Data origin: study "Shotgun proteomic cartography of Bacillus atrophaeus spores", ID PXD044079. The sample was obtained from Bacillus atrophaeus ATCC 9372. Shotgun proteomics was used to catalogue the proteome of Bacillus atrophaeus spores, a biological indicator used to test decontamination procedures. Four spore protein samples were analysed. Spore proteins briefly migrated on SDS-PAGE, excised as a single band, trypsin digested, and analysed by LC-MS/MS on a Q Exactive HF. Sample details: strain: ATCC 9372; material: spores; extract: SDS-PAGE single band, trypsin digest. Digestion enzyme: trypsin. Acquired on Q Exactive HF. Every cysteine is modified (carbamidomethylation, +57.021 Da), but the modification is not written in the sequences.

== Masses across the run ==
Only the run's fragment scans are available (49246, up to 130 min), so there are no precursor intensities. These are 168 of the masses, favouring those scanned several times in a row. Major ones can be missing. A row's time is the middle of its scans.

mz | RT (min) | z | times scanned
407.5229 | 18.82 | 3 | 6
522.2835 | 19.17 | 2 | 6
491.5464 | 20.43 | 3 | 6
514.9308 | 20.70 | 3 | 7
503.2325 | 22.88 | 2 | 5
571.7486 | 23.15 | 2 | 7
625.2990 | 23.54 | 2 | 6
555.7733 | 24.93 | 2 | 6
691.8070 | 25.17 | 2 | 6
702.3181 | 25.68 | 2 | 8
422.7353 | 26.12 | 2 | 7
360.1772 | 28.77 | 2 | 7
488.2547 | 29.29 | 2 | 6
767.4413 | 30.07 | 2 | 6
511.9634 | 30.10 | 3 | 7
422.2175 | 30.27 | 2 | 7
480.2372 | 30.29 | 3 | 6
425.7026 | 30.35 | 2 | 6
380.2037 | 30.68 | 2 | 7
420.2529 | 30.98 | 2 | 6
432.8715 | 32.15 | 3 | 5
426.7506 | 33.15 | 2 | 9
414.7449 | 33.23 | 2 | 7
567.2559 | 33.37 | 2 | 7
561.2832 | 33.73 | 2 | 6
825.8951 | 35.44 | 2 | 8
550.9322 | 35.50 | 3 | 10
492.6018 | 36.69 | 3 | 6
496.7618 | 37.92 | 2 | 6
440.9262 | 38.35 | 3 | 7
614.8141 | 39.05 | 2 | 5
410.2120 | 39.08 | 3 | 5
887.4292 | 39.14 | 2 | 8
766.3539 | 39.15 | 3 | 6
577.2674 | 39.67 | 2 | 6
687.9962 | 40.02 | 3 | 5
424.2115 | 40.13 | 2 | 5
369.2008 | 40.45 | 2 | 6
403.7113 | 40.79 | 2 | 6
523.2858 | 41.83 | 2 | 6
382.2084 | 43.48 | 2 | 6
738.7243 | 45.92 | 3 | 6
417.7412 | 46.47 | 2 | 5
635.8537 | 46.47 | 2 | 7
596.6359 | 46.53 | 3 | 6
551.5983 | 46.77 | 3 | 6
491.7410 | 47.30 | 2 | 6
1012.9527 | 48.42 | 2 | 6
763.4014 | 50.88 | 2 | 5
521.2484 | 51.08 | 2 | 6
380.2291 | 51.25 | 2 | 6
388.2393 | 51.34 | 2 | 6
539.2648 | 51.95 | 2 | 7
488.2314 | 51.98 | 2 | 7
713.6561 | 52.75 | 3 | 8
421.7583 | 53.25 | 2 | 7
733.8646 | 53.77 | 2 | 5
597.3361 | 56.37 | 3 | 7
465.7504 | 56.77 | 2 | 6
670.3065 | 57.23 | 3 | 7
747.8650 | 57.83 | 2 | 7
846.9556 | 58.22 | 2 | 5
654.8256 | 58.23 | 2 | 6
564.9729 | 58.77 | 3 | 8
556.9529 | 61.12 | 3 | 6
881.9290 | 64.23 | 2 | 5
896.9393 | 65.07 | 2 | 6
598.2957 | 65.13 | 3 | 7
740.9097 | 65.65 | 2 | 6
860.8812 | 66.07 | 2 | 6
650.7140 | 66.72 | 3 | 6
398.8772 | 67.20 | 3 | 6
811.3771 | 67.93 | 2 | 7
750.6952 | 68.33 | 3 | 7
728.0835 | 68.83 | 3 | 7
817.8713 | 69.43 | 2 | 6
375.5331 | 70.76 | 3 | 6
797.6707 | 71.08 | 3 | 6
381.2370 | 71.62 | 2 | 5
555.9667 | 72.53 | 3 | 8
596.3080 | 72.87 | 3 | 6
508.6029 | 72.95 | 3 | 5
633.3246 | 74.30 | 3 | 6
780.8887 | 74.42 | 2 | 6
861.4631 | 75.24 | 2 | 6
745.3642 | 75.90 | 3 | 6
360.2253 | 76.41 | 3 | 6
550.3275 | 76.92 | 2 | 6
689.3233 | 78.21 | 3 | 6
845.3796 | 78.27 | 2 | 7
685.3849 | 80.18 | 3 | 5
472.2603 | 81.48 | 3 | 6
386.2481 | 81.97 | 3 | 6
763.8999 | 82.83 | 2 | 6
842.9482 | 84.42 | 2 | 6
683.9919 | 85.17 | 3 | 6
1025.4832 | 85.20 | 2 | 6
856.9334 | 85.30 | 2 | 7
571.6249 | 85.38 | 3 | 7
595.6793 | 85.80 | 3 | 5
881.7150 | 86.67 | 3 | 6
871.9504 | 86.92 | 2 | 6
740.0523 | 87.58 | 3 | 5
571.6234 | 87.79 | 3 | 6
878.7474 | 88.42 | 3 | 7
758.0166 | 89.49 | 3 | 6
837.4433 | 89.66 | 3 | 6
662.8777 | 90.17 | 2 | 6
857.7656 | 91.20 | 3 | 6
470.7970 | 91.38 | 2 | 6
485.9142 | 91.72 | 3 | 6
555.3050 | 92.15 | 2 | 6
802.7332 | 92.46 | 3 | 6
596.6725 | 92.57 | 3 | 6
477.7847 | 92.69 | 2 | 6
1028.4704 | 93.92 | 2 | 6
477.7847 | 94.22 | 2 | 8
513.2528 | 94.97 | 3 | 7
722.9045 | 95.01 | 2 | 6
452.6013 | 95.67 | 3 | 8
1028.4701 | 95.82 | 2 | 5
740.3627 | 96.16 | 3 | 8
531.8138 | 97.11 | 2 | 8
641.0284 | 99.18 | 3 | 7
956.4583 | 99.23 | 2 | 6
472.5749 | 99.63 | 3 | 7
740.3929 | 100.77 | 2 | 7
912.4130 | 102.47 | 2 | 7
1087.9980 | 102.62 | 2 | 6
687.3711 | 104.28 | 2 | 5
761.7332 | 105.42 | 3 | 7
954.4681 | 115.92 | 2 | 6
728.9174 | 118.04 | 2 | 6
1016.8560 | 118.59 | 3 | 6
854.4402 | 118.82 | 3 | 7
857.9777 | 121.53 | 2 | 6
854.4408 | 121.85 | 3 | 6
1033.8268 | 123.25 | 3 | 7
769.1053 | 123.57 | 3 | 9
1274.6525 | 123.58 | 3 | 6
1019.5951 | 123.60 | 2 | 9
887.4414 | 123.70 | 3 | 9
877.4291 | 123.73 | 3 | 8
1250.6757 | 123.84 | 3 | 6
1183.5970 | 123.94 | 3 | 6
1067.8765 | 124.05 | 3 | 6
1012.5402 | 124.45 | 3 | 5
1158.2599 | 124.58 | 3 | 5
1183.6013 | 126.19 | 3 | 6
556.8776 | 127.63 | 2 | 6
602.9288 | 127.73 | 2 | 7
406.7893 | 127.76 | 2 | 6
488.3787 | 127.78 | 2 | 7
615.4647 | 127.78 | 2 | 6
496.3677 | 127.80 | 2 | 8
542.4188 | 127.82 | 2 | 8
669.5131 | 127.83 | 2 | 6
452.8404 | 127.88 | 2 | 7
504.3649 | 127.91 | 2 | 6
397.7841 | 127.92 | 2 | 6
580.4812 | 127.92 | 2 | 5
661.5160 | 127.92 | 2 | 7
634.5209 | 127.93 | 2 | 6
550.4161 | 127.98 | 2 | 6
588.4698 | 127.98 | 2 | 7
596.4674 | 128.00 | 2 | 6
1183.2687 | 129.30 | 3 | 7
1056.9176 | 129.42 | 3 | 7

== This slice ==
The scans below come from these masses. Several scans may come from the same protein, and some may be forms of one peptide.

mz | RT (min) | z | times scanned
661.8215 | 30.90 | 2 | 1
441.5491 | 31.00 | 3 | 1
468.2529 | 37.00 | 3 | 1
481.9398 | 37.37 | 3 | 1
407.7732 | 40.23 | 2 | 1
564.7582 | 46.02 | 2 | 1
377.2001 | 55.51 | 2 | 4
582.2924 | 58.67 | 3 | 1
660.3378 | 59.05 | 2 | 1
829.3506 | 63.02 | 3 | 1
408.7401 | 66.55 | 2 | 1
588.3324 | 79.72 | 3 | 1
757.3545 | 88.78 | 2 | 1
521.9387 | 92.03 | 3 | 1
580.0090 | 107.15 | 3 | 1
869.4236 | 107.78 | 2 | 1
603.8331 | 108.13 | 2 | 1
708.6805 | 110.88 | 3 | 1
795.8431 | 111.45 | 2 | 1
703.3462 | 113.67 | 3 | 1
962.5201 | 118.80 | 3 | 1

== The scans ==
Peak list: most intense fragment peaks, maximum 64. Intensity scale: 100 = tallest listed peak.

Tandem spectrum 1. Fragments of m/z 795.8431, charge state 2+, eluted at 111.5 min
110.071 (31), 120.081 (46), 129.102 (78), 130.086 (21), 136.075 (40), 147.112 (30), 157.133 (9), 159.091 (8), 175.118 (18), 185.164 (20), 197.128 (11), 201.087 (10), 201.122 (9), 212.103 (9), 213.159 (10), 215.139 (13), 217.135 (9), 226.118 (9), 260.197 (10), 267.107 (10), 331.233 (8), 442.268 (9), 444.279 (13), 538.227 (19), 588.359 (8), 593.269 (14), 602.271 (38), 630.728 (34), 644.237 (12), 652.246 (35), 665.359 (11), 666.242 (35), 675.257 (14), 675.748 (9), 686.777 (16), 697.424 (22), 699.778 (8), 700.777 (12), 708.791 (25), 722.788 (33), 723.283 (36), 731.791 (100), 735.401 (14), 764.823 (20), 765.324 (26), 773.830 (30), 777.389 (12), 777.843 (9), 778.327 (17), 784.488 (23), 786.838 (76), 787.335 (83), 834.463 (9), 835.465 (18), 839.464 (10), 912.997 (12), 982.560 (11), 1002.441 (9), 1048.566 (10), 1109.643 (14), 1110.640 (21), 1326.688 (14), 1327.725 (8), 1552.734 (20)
Labelled peaks: nothing assigned
Suggested sequence: not identified

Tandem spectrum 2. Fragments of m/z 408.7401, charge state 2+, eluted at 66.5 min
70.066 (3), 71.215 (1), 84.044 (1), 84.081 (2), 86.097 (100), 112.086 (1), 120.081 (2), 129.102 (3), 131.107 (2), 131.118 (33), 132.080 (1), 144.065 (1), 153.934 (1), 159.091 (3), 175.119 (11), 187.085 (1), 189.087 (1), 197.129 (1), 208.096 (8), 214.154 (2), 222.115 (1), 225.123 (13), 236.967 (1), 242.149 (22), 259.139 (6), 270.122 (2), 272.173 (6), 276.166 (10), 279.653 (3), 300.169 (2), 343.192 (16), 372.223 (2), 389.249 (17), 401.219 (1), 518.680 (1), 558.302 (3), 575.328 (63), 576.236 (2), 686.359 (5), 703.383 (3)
Labelled peaks: nothing assigned
Suggested sequence: none found

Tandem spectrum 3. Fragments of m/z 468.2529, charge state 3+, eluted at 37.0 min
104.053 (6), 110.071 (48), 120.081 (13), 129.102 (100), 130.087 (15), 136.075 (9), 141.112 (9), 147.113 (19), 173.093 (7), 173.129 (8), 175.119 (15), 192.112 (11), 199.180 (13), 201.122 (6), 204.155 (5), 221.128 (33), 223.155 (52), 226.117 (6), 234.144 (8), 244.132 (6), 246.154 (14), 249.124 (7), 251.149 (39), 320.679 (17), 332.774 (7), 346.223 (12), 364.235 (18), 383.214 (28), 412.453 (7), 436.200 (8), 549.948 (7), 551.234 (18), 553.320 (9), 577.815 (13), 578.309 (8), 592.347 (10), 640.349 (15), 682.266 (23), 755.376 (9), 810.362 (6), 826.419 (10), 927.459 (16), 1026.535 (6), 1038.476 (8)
Labelled peaks: imm H = 110.071, imm F = 120.081, y1 = 175.119, y3++ = 192.112, a2 = 221.128, y2 = 246.154, b2 = 249.124, y6++ = 320.679, y3 = 383.214, y5 = 553.320, y11++ = 577.815, y6 = 640.349, y7 = 755.376, y8 = 826.419, y9 = 927.459, y10 = 1026.535
Suggested sequence: TFKVTADSGIHAR (0.99)
Protein: Phosphocarrier protein HPr (BATR1942_04715, A0ABM5LVP2)

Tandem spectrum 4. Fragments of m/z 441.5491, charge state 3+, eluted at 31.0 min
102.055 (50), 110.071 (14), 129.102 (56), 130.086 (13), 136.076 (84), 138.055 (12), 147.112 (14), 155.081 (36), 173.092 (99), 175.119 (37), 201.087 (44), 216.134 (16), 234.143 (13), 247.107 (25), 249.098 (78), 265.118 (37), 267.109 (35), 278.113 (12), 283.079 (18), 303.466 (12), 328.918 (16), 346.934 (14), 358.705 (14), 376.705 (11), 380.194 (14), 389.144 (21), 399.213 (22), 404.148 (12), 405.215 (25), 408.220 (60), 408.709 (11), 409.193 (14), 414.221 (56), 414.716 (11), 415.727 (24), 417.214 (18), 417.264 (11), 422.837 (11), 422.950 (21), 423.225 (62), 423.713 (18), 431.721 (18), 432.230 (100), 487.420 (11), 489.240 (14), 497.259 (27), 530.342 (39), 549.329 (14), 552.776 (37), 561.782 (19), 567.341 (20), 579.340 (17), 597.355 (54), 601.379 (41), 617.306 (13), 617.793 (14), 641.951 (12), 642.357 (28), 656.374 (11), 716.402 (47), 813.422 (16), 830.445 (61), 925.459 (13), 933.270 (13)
Labelled peaks: imm E = 102.055, imm Y = 136.076, a2 = 173.092, y1 = 175.119, b2 = 201.087, y6++ = 358.705, y7++ = 415.727, y8++ = 497.259, y4 = 530.342, y9-H2O++ = 552.776, y9++ = 561.782, y5 = 601.379, y10-NH3++ = 617.793, y6 = 716.402, y7-NH3 = 813.422, y7 = 830.445
Suggested sequence: AEEYNDALNKR (0.99)
Protein: Amidohydrolase (BATR1942_20570, A0ABM5M493)

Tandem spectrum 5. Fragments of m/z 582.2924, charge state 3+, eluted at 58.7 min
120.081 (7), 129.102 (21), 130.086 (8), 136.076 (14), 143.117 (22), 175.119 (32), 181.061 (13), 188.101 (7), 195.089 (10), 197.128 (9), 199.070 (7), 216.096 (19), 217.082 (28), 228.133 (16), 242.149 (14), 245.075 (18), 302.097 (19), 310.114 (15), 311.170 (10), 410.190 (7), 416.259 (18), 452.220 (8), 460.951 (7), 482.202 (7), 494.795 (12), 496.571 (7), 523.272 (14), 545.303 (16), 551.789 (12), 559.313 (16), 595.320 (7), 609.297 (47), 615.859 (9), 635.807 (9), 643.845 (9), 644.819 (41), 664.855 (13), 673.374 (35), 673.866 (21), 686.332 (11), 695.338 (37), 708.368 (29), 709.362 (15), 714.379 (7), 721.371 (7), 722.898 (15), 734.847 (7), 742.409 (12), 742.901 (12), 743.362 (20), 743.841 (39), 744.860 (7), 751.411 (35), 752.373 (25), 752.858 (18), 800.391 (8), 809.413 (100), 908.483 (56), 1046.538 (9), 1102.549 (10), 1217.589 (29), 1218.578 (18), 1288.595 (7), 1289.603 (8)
Labelled peaks: nothing assigned
Suggested sequence: unidentified

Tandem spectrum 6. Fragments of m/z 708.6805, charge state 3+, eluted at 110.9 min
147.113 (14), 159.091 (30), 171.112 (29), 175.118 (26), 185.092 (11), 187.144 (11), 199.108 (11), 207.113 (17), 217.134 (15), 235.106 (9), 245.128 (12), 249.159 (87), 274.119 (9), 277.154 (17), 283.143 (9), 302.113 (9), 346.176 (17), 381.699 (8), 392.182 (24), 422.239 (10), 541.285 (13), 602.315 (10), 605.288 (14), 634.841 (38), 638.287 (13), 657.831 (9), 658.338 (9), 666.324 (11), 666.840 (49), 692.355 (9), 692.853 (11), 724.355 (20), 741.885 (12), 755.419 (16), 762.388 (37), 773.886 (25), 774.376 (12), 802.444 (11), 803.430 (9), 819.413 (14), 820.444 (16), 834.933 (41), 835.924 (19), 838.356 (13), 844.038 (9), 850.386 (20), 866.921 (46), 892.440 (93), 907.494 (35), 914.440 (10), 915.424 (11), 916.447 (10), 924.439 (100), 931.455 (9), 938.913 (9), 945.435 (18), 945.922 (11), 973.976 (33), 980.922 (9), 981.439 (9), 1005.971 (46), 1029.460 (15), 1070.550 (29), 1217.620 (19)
Labelled peaks: imm W = 159.091, int TP-CO = 171.112, y1 = 175.118, int TP = 199.108, a2 = 249.159, int DW-CO = 274.119, b2 = 277.154, int DW = 302.113, b3 = 392.182, y4-CH4SO = 541.285, y9++ = 602.315, y4 = 605.288, y10-CH4SO++ = 634.841, y10-H2O++ = 657.831, y10-H2O++ isotope = 658.338, y10++ = 666.840, y11-CH4SO++ = 692.355, y11-CH4SO++ isotope = 692.853, y11++ = 724.355, y12-CH4SO++ = 741.885, y6-CH4SO = 755.419, y12++ = 773.886, y6 = 819.413, y13++ = 866.921, y14-CH4SO++ = 892.440, y14-H2O++ = 915.424, y14++ = 924.439, y15-CH4SO++ = 973.976, y15++ = 1005.971
Suggested sequence: IYDWVDERLDITPM(ox)WR (0.99)
Protein: Cytochrome b6 (BATR1942_09145, A0ABM5LY05)

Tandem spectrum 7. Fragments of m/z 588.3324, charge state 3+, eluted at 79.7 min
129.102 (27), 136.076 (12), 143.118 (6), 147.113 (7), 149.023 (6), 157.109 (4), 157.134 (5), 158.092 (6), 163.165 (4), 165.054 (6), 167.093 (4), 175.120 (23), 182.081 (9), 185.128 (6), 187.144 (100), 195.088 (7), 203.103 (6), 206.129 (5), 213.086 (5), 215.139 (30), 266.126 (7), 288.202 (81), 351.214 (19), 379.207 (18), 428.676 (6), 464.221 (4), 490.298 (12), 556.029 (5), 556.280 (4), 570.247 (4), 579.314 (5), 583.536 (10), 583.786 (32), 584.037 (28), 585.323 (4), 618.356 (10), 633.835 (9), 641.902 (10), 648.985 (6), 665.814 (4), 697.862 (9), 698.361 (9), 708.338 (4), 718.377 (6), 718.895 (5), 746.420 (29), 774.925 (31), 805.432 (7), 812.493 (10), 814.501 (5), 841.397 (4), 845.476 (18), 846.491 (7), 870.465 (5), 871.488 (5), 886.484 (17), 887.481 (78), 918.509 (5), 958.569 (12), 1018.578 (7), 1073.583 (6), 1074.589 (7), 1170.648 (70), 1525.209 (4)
Labelled peaks: y1-H2O = 157.109, int LA-CO = 157.134, y1-NH3 = 158.092, int GH-CO = 167.093, y1 = 175.120, int LA = 185.128, a2 = 187.144, int GH = 195.088, int PD = 213.086, b2 = 215.139, int AGH = 266.126, int LAGH = 379.207, y4 = 490.298, y5 = 618.356, y14++ = 718.377, y7 = 746.420, y15++ = 774.925, b8 = 805.432, y8 = 845.476, b9 = 918.509, y9 = 958.569, y10 = 1073.583, b11 = 1074.589, y11 = 1170.648
Suggested sequence: TLLAGHPDIVGAQTLTR (0.99)
Protein: Cytochrome b6 (BATR1942_09145, A0ABM5LY05)

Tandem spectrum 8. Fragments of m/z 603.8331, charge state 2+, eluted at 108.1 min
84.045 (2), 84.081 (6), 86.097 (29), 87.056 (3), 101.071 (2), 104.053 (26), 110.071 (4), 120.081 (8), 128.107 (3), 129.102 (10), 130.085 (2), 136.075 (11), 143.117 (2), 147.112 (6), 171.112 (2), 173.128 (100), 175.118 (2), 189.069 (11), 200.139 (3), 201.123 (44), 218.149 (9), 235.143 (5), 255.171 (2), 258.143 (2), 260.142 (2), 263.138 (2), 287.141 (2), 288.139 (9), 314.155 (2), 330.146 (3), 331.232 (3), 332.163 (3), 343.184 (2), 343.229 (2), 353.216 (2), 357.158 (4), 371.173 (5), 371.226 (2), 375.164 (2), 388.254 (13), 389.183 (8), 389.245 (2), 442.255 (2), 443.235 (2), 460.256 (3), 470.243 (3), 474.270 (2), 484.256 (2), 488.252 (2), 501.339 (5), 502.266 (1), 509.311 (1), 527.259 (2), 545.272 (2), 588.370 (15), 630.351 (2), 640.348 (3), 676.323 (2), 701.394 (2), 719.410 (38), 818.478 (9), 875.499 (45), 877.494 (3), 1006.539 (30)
Labelled peaks: imm K-NH3 = 84.081, imm L/I = 86.097, imm M = 104.053, y1-H2O = 129.102, y1-NH3 = 130.085, int LG-CO = 143.117, y1 = 147.112, int LG = 171.112, a2 = 173.128, int MG = 189.069, y2-H2O = 200.139, b2 = 201.123, y2 = 218.149, int SLG = 258.143, int MGV = 288.139, b3-H2O = 314.155, y3 = 331.232, b3 = 332.163, b4-H2O = 371.173, y4-NH3 = 371.226, y4 = 388.254, b4 = 389.183, a5 = 460.256, b5-H2O = 470.243, b5 = 488.252, y5 = 501.339, y6 = 588.370, y7-H2O = 701.394, y7 = 719.410, y8 = 818.478, y9 = 875.499, y10 = 1006.539
Suggested sequence: SIMGVMSLGIAK (0.99)
Protein: Phosphocarrier protein HPr (BATR1942_04715, A0ABM5LVP2)

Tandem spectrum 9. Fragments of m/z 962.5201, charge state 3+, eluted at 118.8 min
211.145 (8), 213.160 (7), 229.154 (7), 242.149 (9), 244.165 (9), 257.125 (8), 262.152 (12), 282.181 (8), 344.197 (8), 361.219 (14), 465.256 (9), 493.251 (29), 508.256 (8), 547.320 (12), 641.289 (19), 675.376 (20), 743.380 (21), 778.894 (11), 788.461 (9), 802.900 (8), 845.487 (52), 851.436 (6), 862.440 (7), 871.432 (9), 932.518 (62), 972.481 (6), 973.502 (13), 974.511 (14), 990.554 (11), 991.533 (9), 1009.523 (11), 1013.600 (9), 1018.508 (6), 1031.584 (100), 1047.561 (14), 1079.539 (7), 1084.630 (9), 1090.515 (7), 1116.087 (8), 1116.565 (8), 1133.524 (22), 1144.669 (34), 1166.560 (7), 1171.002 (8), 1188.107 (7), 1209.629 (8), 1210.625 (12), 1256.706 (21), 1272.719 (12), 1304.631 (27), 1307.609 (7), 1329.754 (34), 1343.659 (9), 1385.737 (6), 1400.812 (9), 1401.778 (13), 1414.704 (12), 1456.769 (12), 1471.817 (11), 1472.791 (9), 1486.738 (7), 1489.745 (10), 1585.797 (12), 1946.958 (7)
Labelled peaks: int IP = 211.145, int IV = 213.160, int QI = 242.149, int AGQ = 257.125, y2 = 262.152, int PIA = 282.181, y3-NH3 = 344.197, y3 = 361.219, a6 = 465.256, b6 = 493.251, y5 = 547.320, int PNNSID = 641.289, y6 = 675.376, b16++ = 743.380, b17++ = 778.894, y7 = 788.461, y8 = 845.487, b19-H2O++ = 862.440, b19++ = 871.432, y9 = 932.518, b11 = 1018.508, y10 = 1031.584, b12 = 1133.524, y11 = 1144.669, y12 = 1272.719, y13 = 1329.754, b14 = 1343.659, b15 = 1414.704, y15 = 1471.817
Suggested sequence: GGHAGIPNNSIDPIAAAGQIVSGLQSVVSR (0.90)
Protein: Amidohydrolase (BATR1942_20570, A0ABM5M493)

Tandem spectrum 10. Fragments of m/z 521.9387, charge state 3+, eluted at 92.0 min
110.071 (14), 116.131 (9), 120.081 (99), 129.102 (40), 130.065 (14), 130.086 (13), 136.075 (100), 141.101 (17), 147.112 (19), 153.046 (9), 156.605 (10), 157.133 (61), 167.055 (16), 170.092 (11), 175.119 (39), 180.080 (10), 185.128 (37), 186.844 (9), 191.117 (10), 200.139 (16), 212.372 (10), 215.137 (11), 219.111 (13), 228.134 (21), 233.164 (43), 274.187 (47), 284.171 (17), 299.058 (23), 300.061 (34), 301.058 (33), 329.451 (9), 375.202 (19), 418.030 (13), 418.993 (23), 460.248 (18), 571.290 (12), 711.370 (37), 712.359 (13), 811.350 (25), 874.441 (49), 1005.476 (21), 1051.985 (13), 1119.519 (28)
Labelled peaks: imm H = 110.071, imm F = 120.081, y1-H2O = 129.102, y1-NH3 = 130.086, imm Y = 136.075, y1 = 147.112, a2 = 157.133, b2 = 185.128, int AF-CO = 191.117, int IN-CO = 200.139, int AF = 219.111, int IN = 228.134, y2 = 284.171, int FIN = 375.202, y6 = 711.370, y7 = 874.441, y8 = 1005.476, y9 = 1119.519
Suggested sequence: LAFINMYGEIQHK (0.99)
Protein: Glucokinase (BATR1942_10740, A0ABN3ZAU9)

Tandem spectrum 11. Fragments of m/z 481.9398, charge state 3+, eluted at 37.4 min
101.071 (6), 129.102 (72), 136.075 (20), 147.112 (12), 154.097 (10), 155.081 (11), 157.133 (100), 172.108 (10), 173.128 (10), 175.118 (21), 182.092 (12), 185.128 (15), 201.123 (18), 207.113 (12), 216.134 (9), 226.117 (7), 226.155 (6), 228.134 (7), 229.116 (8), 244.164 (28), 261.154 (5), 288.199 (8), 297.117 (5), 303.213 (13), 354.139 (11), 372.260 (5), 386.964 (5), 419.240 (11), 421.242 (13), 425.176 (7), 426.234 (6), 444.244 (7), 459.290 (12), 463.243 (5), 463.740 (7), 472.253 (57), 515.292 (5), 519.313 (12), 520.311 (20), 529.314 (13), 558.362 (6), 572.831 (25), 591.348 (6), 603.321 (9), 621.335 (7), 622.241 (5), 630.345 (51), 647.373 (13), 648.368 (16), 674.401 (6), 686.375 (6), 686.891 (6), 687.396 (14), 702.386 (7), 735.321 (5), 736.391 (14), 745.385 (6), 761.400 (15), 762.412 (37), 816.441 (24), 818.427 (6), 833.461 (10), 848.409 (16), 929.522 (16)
Labelled peaks: y1-H2O = 129.102, y1 = 147.112, a2 = 157.133, b2 = 185.128, y2-H2O = 226.155, y2 = 244.164, y3 = 372.260, int IDSK = 444.244, y4 = 459.290, y9-H2O++ = 520.311, y9++ = 529.314, y5 = 558.362, y10++ = 572.831, y11-H2O++ = 621.335, y11++ = 630.345, y12++ = 686.891, y6 = 687.396, y7 = 816.441, y8 = 929.522
Suggested sequence: AIDSKLEEVSKPK (0.99)
Protein: Glucokinase (BATR1942_10740, A0ABN3ZAU9)

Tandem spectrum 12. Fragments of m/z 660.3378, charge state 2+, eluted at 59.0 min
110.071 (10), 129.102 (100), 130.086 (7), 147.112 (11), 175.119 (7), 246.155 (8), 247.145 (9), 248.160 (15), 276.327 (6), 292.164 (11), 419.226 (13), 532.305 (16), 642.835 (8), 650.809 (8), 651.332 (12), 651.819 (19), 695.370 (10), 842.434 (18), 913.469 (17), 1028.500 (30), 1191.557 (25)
Labelled peaks: y1-H2O = 129.102, y1-NH3 = 130.086, y1 = 147.112, y2 = 248.160, b2 = 292.164, y4 = 419.226, y5 = 532.305, prec-H2O++ = 651.332, prec-NH3++ = 651.819, y6 = 695.370, y7 = 842.434, y8 = 913.469, y9 = 1028.500, y10 = 1191.557
Suggested sequence: KYDAFYLGNTK (0.99)
Protein: Exported N-acetylmuramic acid deacetylase (BATR1942_01595, A0ABN3Z9E0)

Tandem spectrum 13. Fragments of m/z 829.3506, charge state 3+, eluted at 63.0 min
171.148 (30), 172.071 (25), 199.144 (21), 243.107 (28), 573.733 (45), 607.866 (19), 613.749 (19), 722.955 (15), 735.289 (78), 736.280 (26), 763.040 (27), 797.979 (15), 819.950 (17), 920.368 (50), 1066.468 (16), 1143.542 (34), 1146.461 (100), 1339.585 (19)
Labelled peaks: b2 = 172.071, b3 = 243.107, y11++ = 573.733, b12++ = 613.749, y6 = 735.289, y9 = 920.368, b11 = 1066.468, y11 = 1146.461, b13 = 1339.585
Suggested sequence: NGAGGEIGHICCIPEGGAPCNCGK selected as M+1 (0.90)
Protein: Glucokinase (BATR1942_10740, A0ABN3ZAU9)

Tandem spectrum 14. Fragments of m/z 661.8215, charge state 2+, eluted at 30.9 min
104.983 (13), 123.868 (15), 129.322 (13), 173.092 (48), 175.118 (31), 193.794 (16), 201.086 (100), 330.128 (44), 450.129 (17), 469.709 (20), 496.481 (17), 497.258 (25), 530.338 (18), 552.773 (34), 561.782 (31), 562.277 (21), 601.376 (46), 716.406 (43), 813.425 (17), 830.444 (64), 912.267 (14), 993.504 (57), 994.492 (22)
Same neutral mass as scan 4, in a different charge state and at about the same time. Shared peaks include scan 4's b2, y1, y4, y5, y6, y7, y8++ and y9++.
Labelled peaks: a2 = 173.092, y1 = 175.118, b2 = 201.086, b3 = 330.128, y8++ = 497.258, y4 = 530.338, y9-H2O++ = 552.773, y9++ = 561.782, y5 = 601.376, y6 = 716.406, y7-NH3 = 813.425, y7 = 830.444, y8 = 993.504
Suggested sequence: AEEYNDALNKR (0.99)
Protein: Amidohydrolase (BATR1942_20570, A0ABM5M493)

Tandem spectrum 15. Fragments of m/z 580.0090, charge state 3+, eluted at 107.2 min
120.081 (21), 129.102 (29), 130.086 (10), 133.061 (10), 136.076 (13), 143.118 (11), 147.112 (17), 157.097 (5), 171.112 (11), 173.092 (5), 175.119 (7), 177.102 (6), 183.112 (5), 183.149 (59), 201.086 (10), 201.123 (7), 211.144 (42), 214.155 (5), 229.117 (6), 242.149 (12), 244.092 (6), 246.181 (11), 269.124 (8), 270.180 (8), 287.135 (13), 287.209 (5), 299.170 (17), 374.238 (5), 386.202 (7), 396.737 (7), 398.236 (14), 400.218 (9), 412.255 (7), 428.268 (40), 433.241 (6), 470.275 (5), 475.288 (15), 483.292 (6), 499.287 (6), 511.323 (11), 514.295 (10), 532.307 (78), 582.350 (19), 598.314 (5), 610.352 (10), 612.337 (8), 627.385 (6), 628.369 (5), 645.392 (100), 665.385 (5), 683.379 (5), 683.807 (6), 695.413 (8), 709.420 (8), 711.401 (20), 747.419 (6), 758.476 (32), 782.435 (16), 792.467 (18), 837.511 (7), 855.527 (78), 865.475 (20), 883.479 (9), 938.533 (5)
Labelled peaks: a2 = 129.102, y1-NH3 = 130.086, int GL-CO = 143.118, y1 = 147.112, b2 = 157.097, int GL = 171.112, int AT = 173.092, int PL-CO = 183.149, int AE = 201.086, int PL = 211.144, int LQ-CO = 214.155, int LQ = 242.149, y2 = 246.181, int GTQ-H2O = 269.124, b3 = 270.180, int GTQ = 287.135, int GLQ = 299.170, y3 = 374.238, int GTQV = 386.202, b4 = 398.236, int IGTQ = 400.218, int GLQI = 412.255, y8++ = 428.268, y9-NH3++ = 470.275, y4 = 475.288, b5 = 511.323, y5-H2O = 514.295, y5 = 532.307, int PLIGTQ = 610.352, y6-H2O = 627.385, y6-NH3 = 628.369, y6 = 645.392, b7 = 711.401, y7 = 758.476, b8 = 782.435, y8-H2O = 837.511, y8 = 855.527, b9-H2O = 865.475, b9 = 883.479
Suggested sequence: VGLQIAEATPLIGTQVK (0.99)
Protein: Cytochrome b6 (BATR1942_09145, A0ABM5LY05)

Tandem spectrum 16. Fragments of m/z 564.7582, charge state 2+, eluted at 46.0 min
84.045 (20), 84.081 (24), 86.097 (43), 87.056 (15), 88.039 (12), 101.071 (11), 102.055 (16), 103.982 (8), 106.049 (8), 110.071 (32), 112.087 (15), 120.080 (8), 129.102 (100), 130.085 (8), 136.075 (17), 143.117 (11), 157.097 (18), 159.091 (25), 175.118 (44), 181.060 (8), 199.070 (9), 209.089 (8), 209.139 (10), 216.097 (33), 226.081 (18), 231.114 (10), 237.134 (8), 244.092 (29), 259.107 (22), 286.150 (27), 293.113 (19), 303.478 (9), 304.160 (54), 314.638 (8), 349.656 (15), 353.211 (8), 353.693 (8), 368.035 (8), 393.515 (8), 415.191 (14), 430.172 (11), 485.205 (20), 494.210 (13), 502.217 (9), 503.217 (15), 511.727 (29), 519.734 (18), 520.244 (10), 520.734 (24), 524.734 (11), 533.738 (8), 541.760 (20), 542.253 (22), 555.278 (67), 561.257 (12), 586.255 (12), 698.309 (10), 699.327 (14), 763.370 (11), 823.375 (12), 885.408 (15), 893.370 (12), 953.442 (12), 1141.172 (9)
Labelled peaks: imm E-H2O = 84.045, imm L/I = 86.097, a1 = 87.056, y1-H2O = 88.039, imm Q = 101.071, imm E = 102.055, y1 = 106.049, imm H = 110.071, imm W = 159.091, a2 = 216.097, b2-H2O = 226.081, b2 = 244.092, b3 = 430.172, y4 = 485.205, y5 = 586.255, y7 = 885.408
Suggested sequence: NEWLTHQNS (0.99)
Protein: Glucokinase (BATR1942_10740, A0ABN3ZAU9)

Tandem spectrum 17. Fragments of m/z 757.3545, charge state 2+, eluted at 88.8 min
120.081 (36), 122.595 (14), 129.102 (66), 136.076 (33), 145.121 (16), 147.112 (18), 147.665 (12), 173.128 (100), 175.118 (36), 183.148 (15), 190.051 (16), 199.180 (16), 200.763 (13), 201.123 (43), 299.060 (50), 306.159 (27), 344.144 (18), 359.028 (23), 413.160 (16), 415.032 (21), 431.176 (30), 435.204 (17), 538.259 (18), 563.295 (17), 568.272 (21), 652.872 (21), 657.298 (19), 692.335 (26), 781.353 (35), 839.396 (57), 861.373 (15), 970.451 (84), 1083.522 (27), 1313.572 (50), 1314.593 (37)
Labelled peaks: imm F = 120.081, a2 = 173.128, y1 = 175.118, b2 = 201.123, y2 = 306.159, int IDD = 344.144, b4-H2O = 413.160, b4 = 431.176, y3 = 435.204, y4 = 563.295, y10++ = 657.298, y5 = 692.335, y6 = 839.396, y7 = 970.451, y8 = 1083.522, y10 = 1313.572
Suggested sequence: SIDDLMFEKEMR (0.99)
Protein: Exported N-acetylmuramic acid deacetylase (BATR1942_01595, A0ABN3Z9E0)

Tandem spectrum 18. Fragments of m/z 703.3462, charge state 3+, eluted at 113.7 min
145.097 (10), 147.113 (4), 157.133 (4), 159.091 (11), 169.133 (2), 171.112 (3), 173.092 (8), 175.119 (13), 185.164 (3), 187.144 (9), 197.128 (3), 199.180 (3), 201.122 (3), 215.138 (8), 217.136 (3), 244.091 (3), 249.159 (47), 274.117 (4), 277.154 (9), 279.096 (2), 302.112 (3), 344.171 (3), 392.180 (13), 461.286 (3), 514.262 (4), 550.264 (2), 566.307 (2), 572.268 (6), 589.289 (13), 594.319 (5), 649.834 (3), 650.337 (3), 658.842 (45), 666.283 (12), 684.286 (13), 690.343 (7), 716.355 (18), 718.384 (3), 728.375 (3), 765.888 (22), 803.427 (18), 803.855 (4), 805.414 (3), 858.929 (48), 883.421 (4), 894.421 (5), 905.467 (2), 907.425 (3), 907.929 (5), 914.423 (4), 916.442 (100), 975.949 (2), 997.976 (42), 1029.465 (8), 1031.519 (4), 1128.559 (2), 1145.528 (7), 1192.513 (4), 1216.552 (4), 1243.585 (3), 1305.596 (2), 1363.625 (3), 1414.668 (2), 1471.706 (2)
Relative to scan 6, this peptide measures about 16.00 Da lighter. Shared peaks include that scan's b2, b3 and y1. Moved by the same mass, divided by the ion's charge: scan 6's y4 to 589.289, y6 to 803.427, y9++ to 594.319, y10++ to 658.842, y11++ to 716.355.
Labelled peaks: imm W = 159.091, y1 = 175.119, int IT-CO = 187.144, int IT-H2O = 197.128, int IT = 215.138, a2 = 249.159, int DW-CO = 274.117, b2 = 277.154, int YD = 279.096, int DW = 302.112, y2-NH3 = 344.171, b3 = 392.180, int DERL = 514.262, y4-NH3 = 572.268, y4 = 589.289, y9++ = 594.319, y10-H2O++ = 649.834, y10-NH3++ = 650.337, y10++ = 658.842, y5 = 690.343, y11++ = 716.355, y12++ = 765.888, y6 = 803.427, y13++ = 858.929, y14-H2O++ = 907.425, y14-NH3++ = 907.929, y14++ = 916.442, y15++ = 997.976, b10 = 1305.596, y11-NH3 = 1414.668
Suggested sequence: IYDWVDERLDITPMWR (0.99)
Protein: Cytochrome b6 (BATR1942_09145, A0ABM5LY05)

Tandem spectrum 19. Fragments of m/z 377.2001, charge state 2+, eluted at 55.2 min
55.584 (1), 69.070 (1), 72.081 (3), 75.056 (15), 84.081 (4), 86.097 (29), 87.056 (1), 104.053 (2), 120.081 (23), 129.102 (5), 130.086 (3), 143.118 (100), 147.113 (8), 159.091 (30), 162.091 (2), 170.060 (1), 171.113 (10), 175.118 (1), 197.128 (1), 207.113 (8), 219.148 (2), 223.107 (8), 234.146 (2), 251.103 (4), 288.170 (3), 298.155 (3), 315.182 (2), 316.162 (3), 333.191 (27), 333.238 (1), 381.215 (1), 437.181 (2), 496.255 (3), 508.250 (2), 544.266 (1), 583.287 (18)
Labelled peaks: nothing assigned
Suggested sequence: unidentified

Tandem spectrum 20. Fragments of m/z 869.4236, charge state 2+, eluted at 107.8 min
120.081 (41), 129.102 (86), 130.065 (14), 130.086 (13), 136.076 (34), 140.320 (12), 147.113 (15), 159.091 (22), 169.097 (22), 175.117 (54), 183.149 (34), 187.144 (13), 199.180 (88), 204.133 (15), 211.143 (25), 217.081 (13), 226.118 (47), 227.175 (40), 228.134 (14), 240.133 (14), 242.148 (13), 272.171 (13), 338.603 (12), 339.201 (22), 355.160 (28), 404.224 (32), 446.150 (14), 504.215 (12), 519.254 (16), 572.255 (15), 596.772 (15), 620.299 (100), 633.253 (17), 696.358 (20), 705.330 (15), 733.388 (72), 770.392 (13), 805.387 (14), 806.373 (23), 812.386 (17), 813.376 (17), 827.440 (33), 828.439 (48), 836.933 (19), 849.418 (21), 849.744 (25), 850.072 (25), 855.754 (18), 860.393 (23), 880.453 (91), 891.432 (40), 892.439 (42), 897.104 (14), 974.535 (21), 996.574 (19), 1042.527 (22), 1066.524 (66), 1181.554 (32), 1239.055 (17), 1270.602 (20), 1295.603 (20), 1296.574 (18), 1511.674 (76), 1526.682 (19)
Labelled peaks: imm F = 120.081, imm W = 159.091, y1 = 175.117, a2 = 199.180, int SE = 217.081, b2 = 227.175, y3 = 404.224, int SEND = 446.150, y4 = 519.254, y5 = 620.299, y6 = 733.388, y7 = 880.453, y8 = 1066.524, y9 = 1181.554, y10 = 1295.603, y12 = 1511.674
Suggested sequence: LISENDWFITDTQR (0.99)
Protein: Hydroxymyristoyl-(Acyl carrier protein) dehydratase (BATR1942_20720, A0ABM5M4B7)

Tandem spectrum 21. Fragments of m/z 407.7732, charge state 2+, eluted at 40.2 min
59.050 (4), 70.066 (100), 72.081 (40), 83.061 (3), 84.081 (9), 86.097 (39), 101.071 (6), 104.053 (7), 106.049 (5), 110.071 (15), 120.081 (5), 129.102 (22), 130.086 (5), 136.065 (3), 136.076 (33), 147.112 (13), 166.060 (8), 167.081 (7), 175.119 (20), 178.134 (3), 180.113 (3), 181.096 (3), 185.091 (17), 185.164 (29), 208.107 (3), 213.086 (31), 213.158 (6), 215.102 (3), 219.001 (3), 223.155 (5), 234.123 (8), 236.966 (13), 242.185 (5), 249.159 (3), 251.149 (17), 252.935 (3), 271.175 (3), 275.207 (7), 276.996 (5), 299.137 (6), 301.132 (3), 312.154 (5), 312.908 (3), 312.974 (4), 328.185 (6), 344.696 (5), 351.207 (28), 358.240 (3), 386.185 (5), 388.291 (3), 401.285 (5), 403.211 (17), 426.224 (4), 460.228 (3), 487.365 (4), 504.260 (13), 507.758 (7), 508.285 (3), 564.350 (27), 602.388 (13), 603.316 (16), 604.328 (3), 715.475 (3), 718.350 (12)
Labelled peaks: imm V = 72.081, imm K-NH3 = 84.081, imm L/I = 86.097, y1-H2O = 129.102, y1-NH3 = 130.086, y1 = 147.112, a2 = 185.164, b2 = 213.158, y2 = 275.207, b3 = 328.185, y6++ = 358.240, y3 = 388.291, y4 = 487.365, y5 = 602.388, y6 = 715.475
Suggested sequence: VLDVLKK (0.99)
Protein: Exported N-acetylmuramic acid deacetylase (BATR1942_01595, A0ABN3Z9E0)

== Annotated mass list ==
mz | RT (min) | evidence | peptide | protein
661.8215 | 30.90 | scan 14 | AEEYNDALNKR | Amidohydrolase (A0ABM5M493)
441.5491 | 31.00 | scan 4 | AEEYNDALNKR | Amidohydrolase (A0ABM5M493)
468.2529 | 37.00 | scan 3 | TFKVTADSGIHAR | Phosphocarrier protein HPr (A0ABM5LVP2)
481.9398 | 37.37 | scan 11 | AIDSKLEEVSKPK | Glucokinase (A0ABN3ZAU9)
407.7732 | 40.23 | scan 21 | VLDVLKK | Exported N-acetylmuramic acid deacetylase (A0ABN3Z9E0)
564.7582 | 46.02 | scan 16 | NEWLTHQNS | Glucokinase (A0ABN3ZAU9)
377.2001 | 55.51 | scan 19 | unknown | -
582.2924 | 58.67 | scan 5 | unknown | -
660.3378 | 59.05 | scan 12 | KYDAFYLGNTK | Exported N-acetylmuramic acid deacetylase (A0ABN3Z9E0)
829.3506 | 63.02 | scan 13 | NGAGGEIGHICCIPEGGAPCNCGK selected as M+1 | Glucokinase (A0ABN3ZAU9)
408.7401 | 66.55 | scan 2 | unknown | -
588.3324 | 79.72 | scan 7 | TLLAGHPDIVGAQTLTR | Cytochrome b6 (A0ABM5LY05)
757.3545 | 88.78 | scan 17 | SIDDLMFEKEMR | Exported N-acetylmuramic acid deacetylase (A0ABN3Z9E0)
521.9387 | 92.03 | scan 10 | LAFINMYGEIQHK | Glucokinase (A0ABN3ZAU9)
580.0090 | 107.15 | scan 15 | VGLQIAEATPLIGTQVK | Cytochrome b6 (A0ABM5LY05)
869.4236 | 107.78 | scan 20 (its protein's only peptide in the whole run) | LISENDWFITDTQR | Hydroxymyristoyl-(Acyl carrier protein) dehydratase (A0ABM5M4B7) (rests on one peptide)
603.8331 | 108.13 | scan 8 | SIMGVMSLGIAK | Phosphocarrier protein HPr (A0ABM5LVP2)
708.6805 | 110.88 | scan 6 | IYDWVDERLDITPM(ox)WR | Cytochrome b6 (A0ABM5LY05)
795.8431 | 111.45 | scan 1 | unknown | -
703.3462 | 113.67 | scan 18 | IYDWVDERLDITPMWR | Cytochrome b6 (A0ABM5LY05)
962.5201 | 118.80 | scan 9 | GGHAGIPNNSIDPIAAAGQIVSGLQSVVSR | Amidohydrolase (A0ABM5M493)

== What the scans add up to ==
- Scans 3 and 8: 2 peptides of Phosphocarrier protein HPr (BATR1942_04715, A0ABM5LVP2). These scans cover residues 5-17 and 46-57 of its 88 residues.
- Scans 4, 9 and 14: 2 peptides of Amidohydrolase (BATR1942_20570, A0ABM5M493). These scans cover residues 2-12 and 193-222 of its 383 residues.
- Scans 6, 7, 15 and 18: 3 peptides of Cytochrome b6 (BATR1942_09145, A0ABM5LY05). These scans cover residues 5-20 and 158-191 of its 224 residues.
- Scans 10, 11, 13 and 16: 4 peptides of Glucokinase (BATR1942_10740, A0ABN3ZAU9). These scans cover residues 18-30, 49-61, 156-179 and 313-321 of its 321 residues.
- Scans 12, 17 and 21: 3 peptides of Exported N-acetylmuramic acid deacetylase (BATR1942_01595, A0ABN3Z9E0). These scans cover residues 54-64, 84-90 and 248-259 of its 263 residues.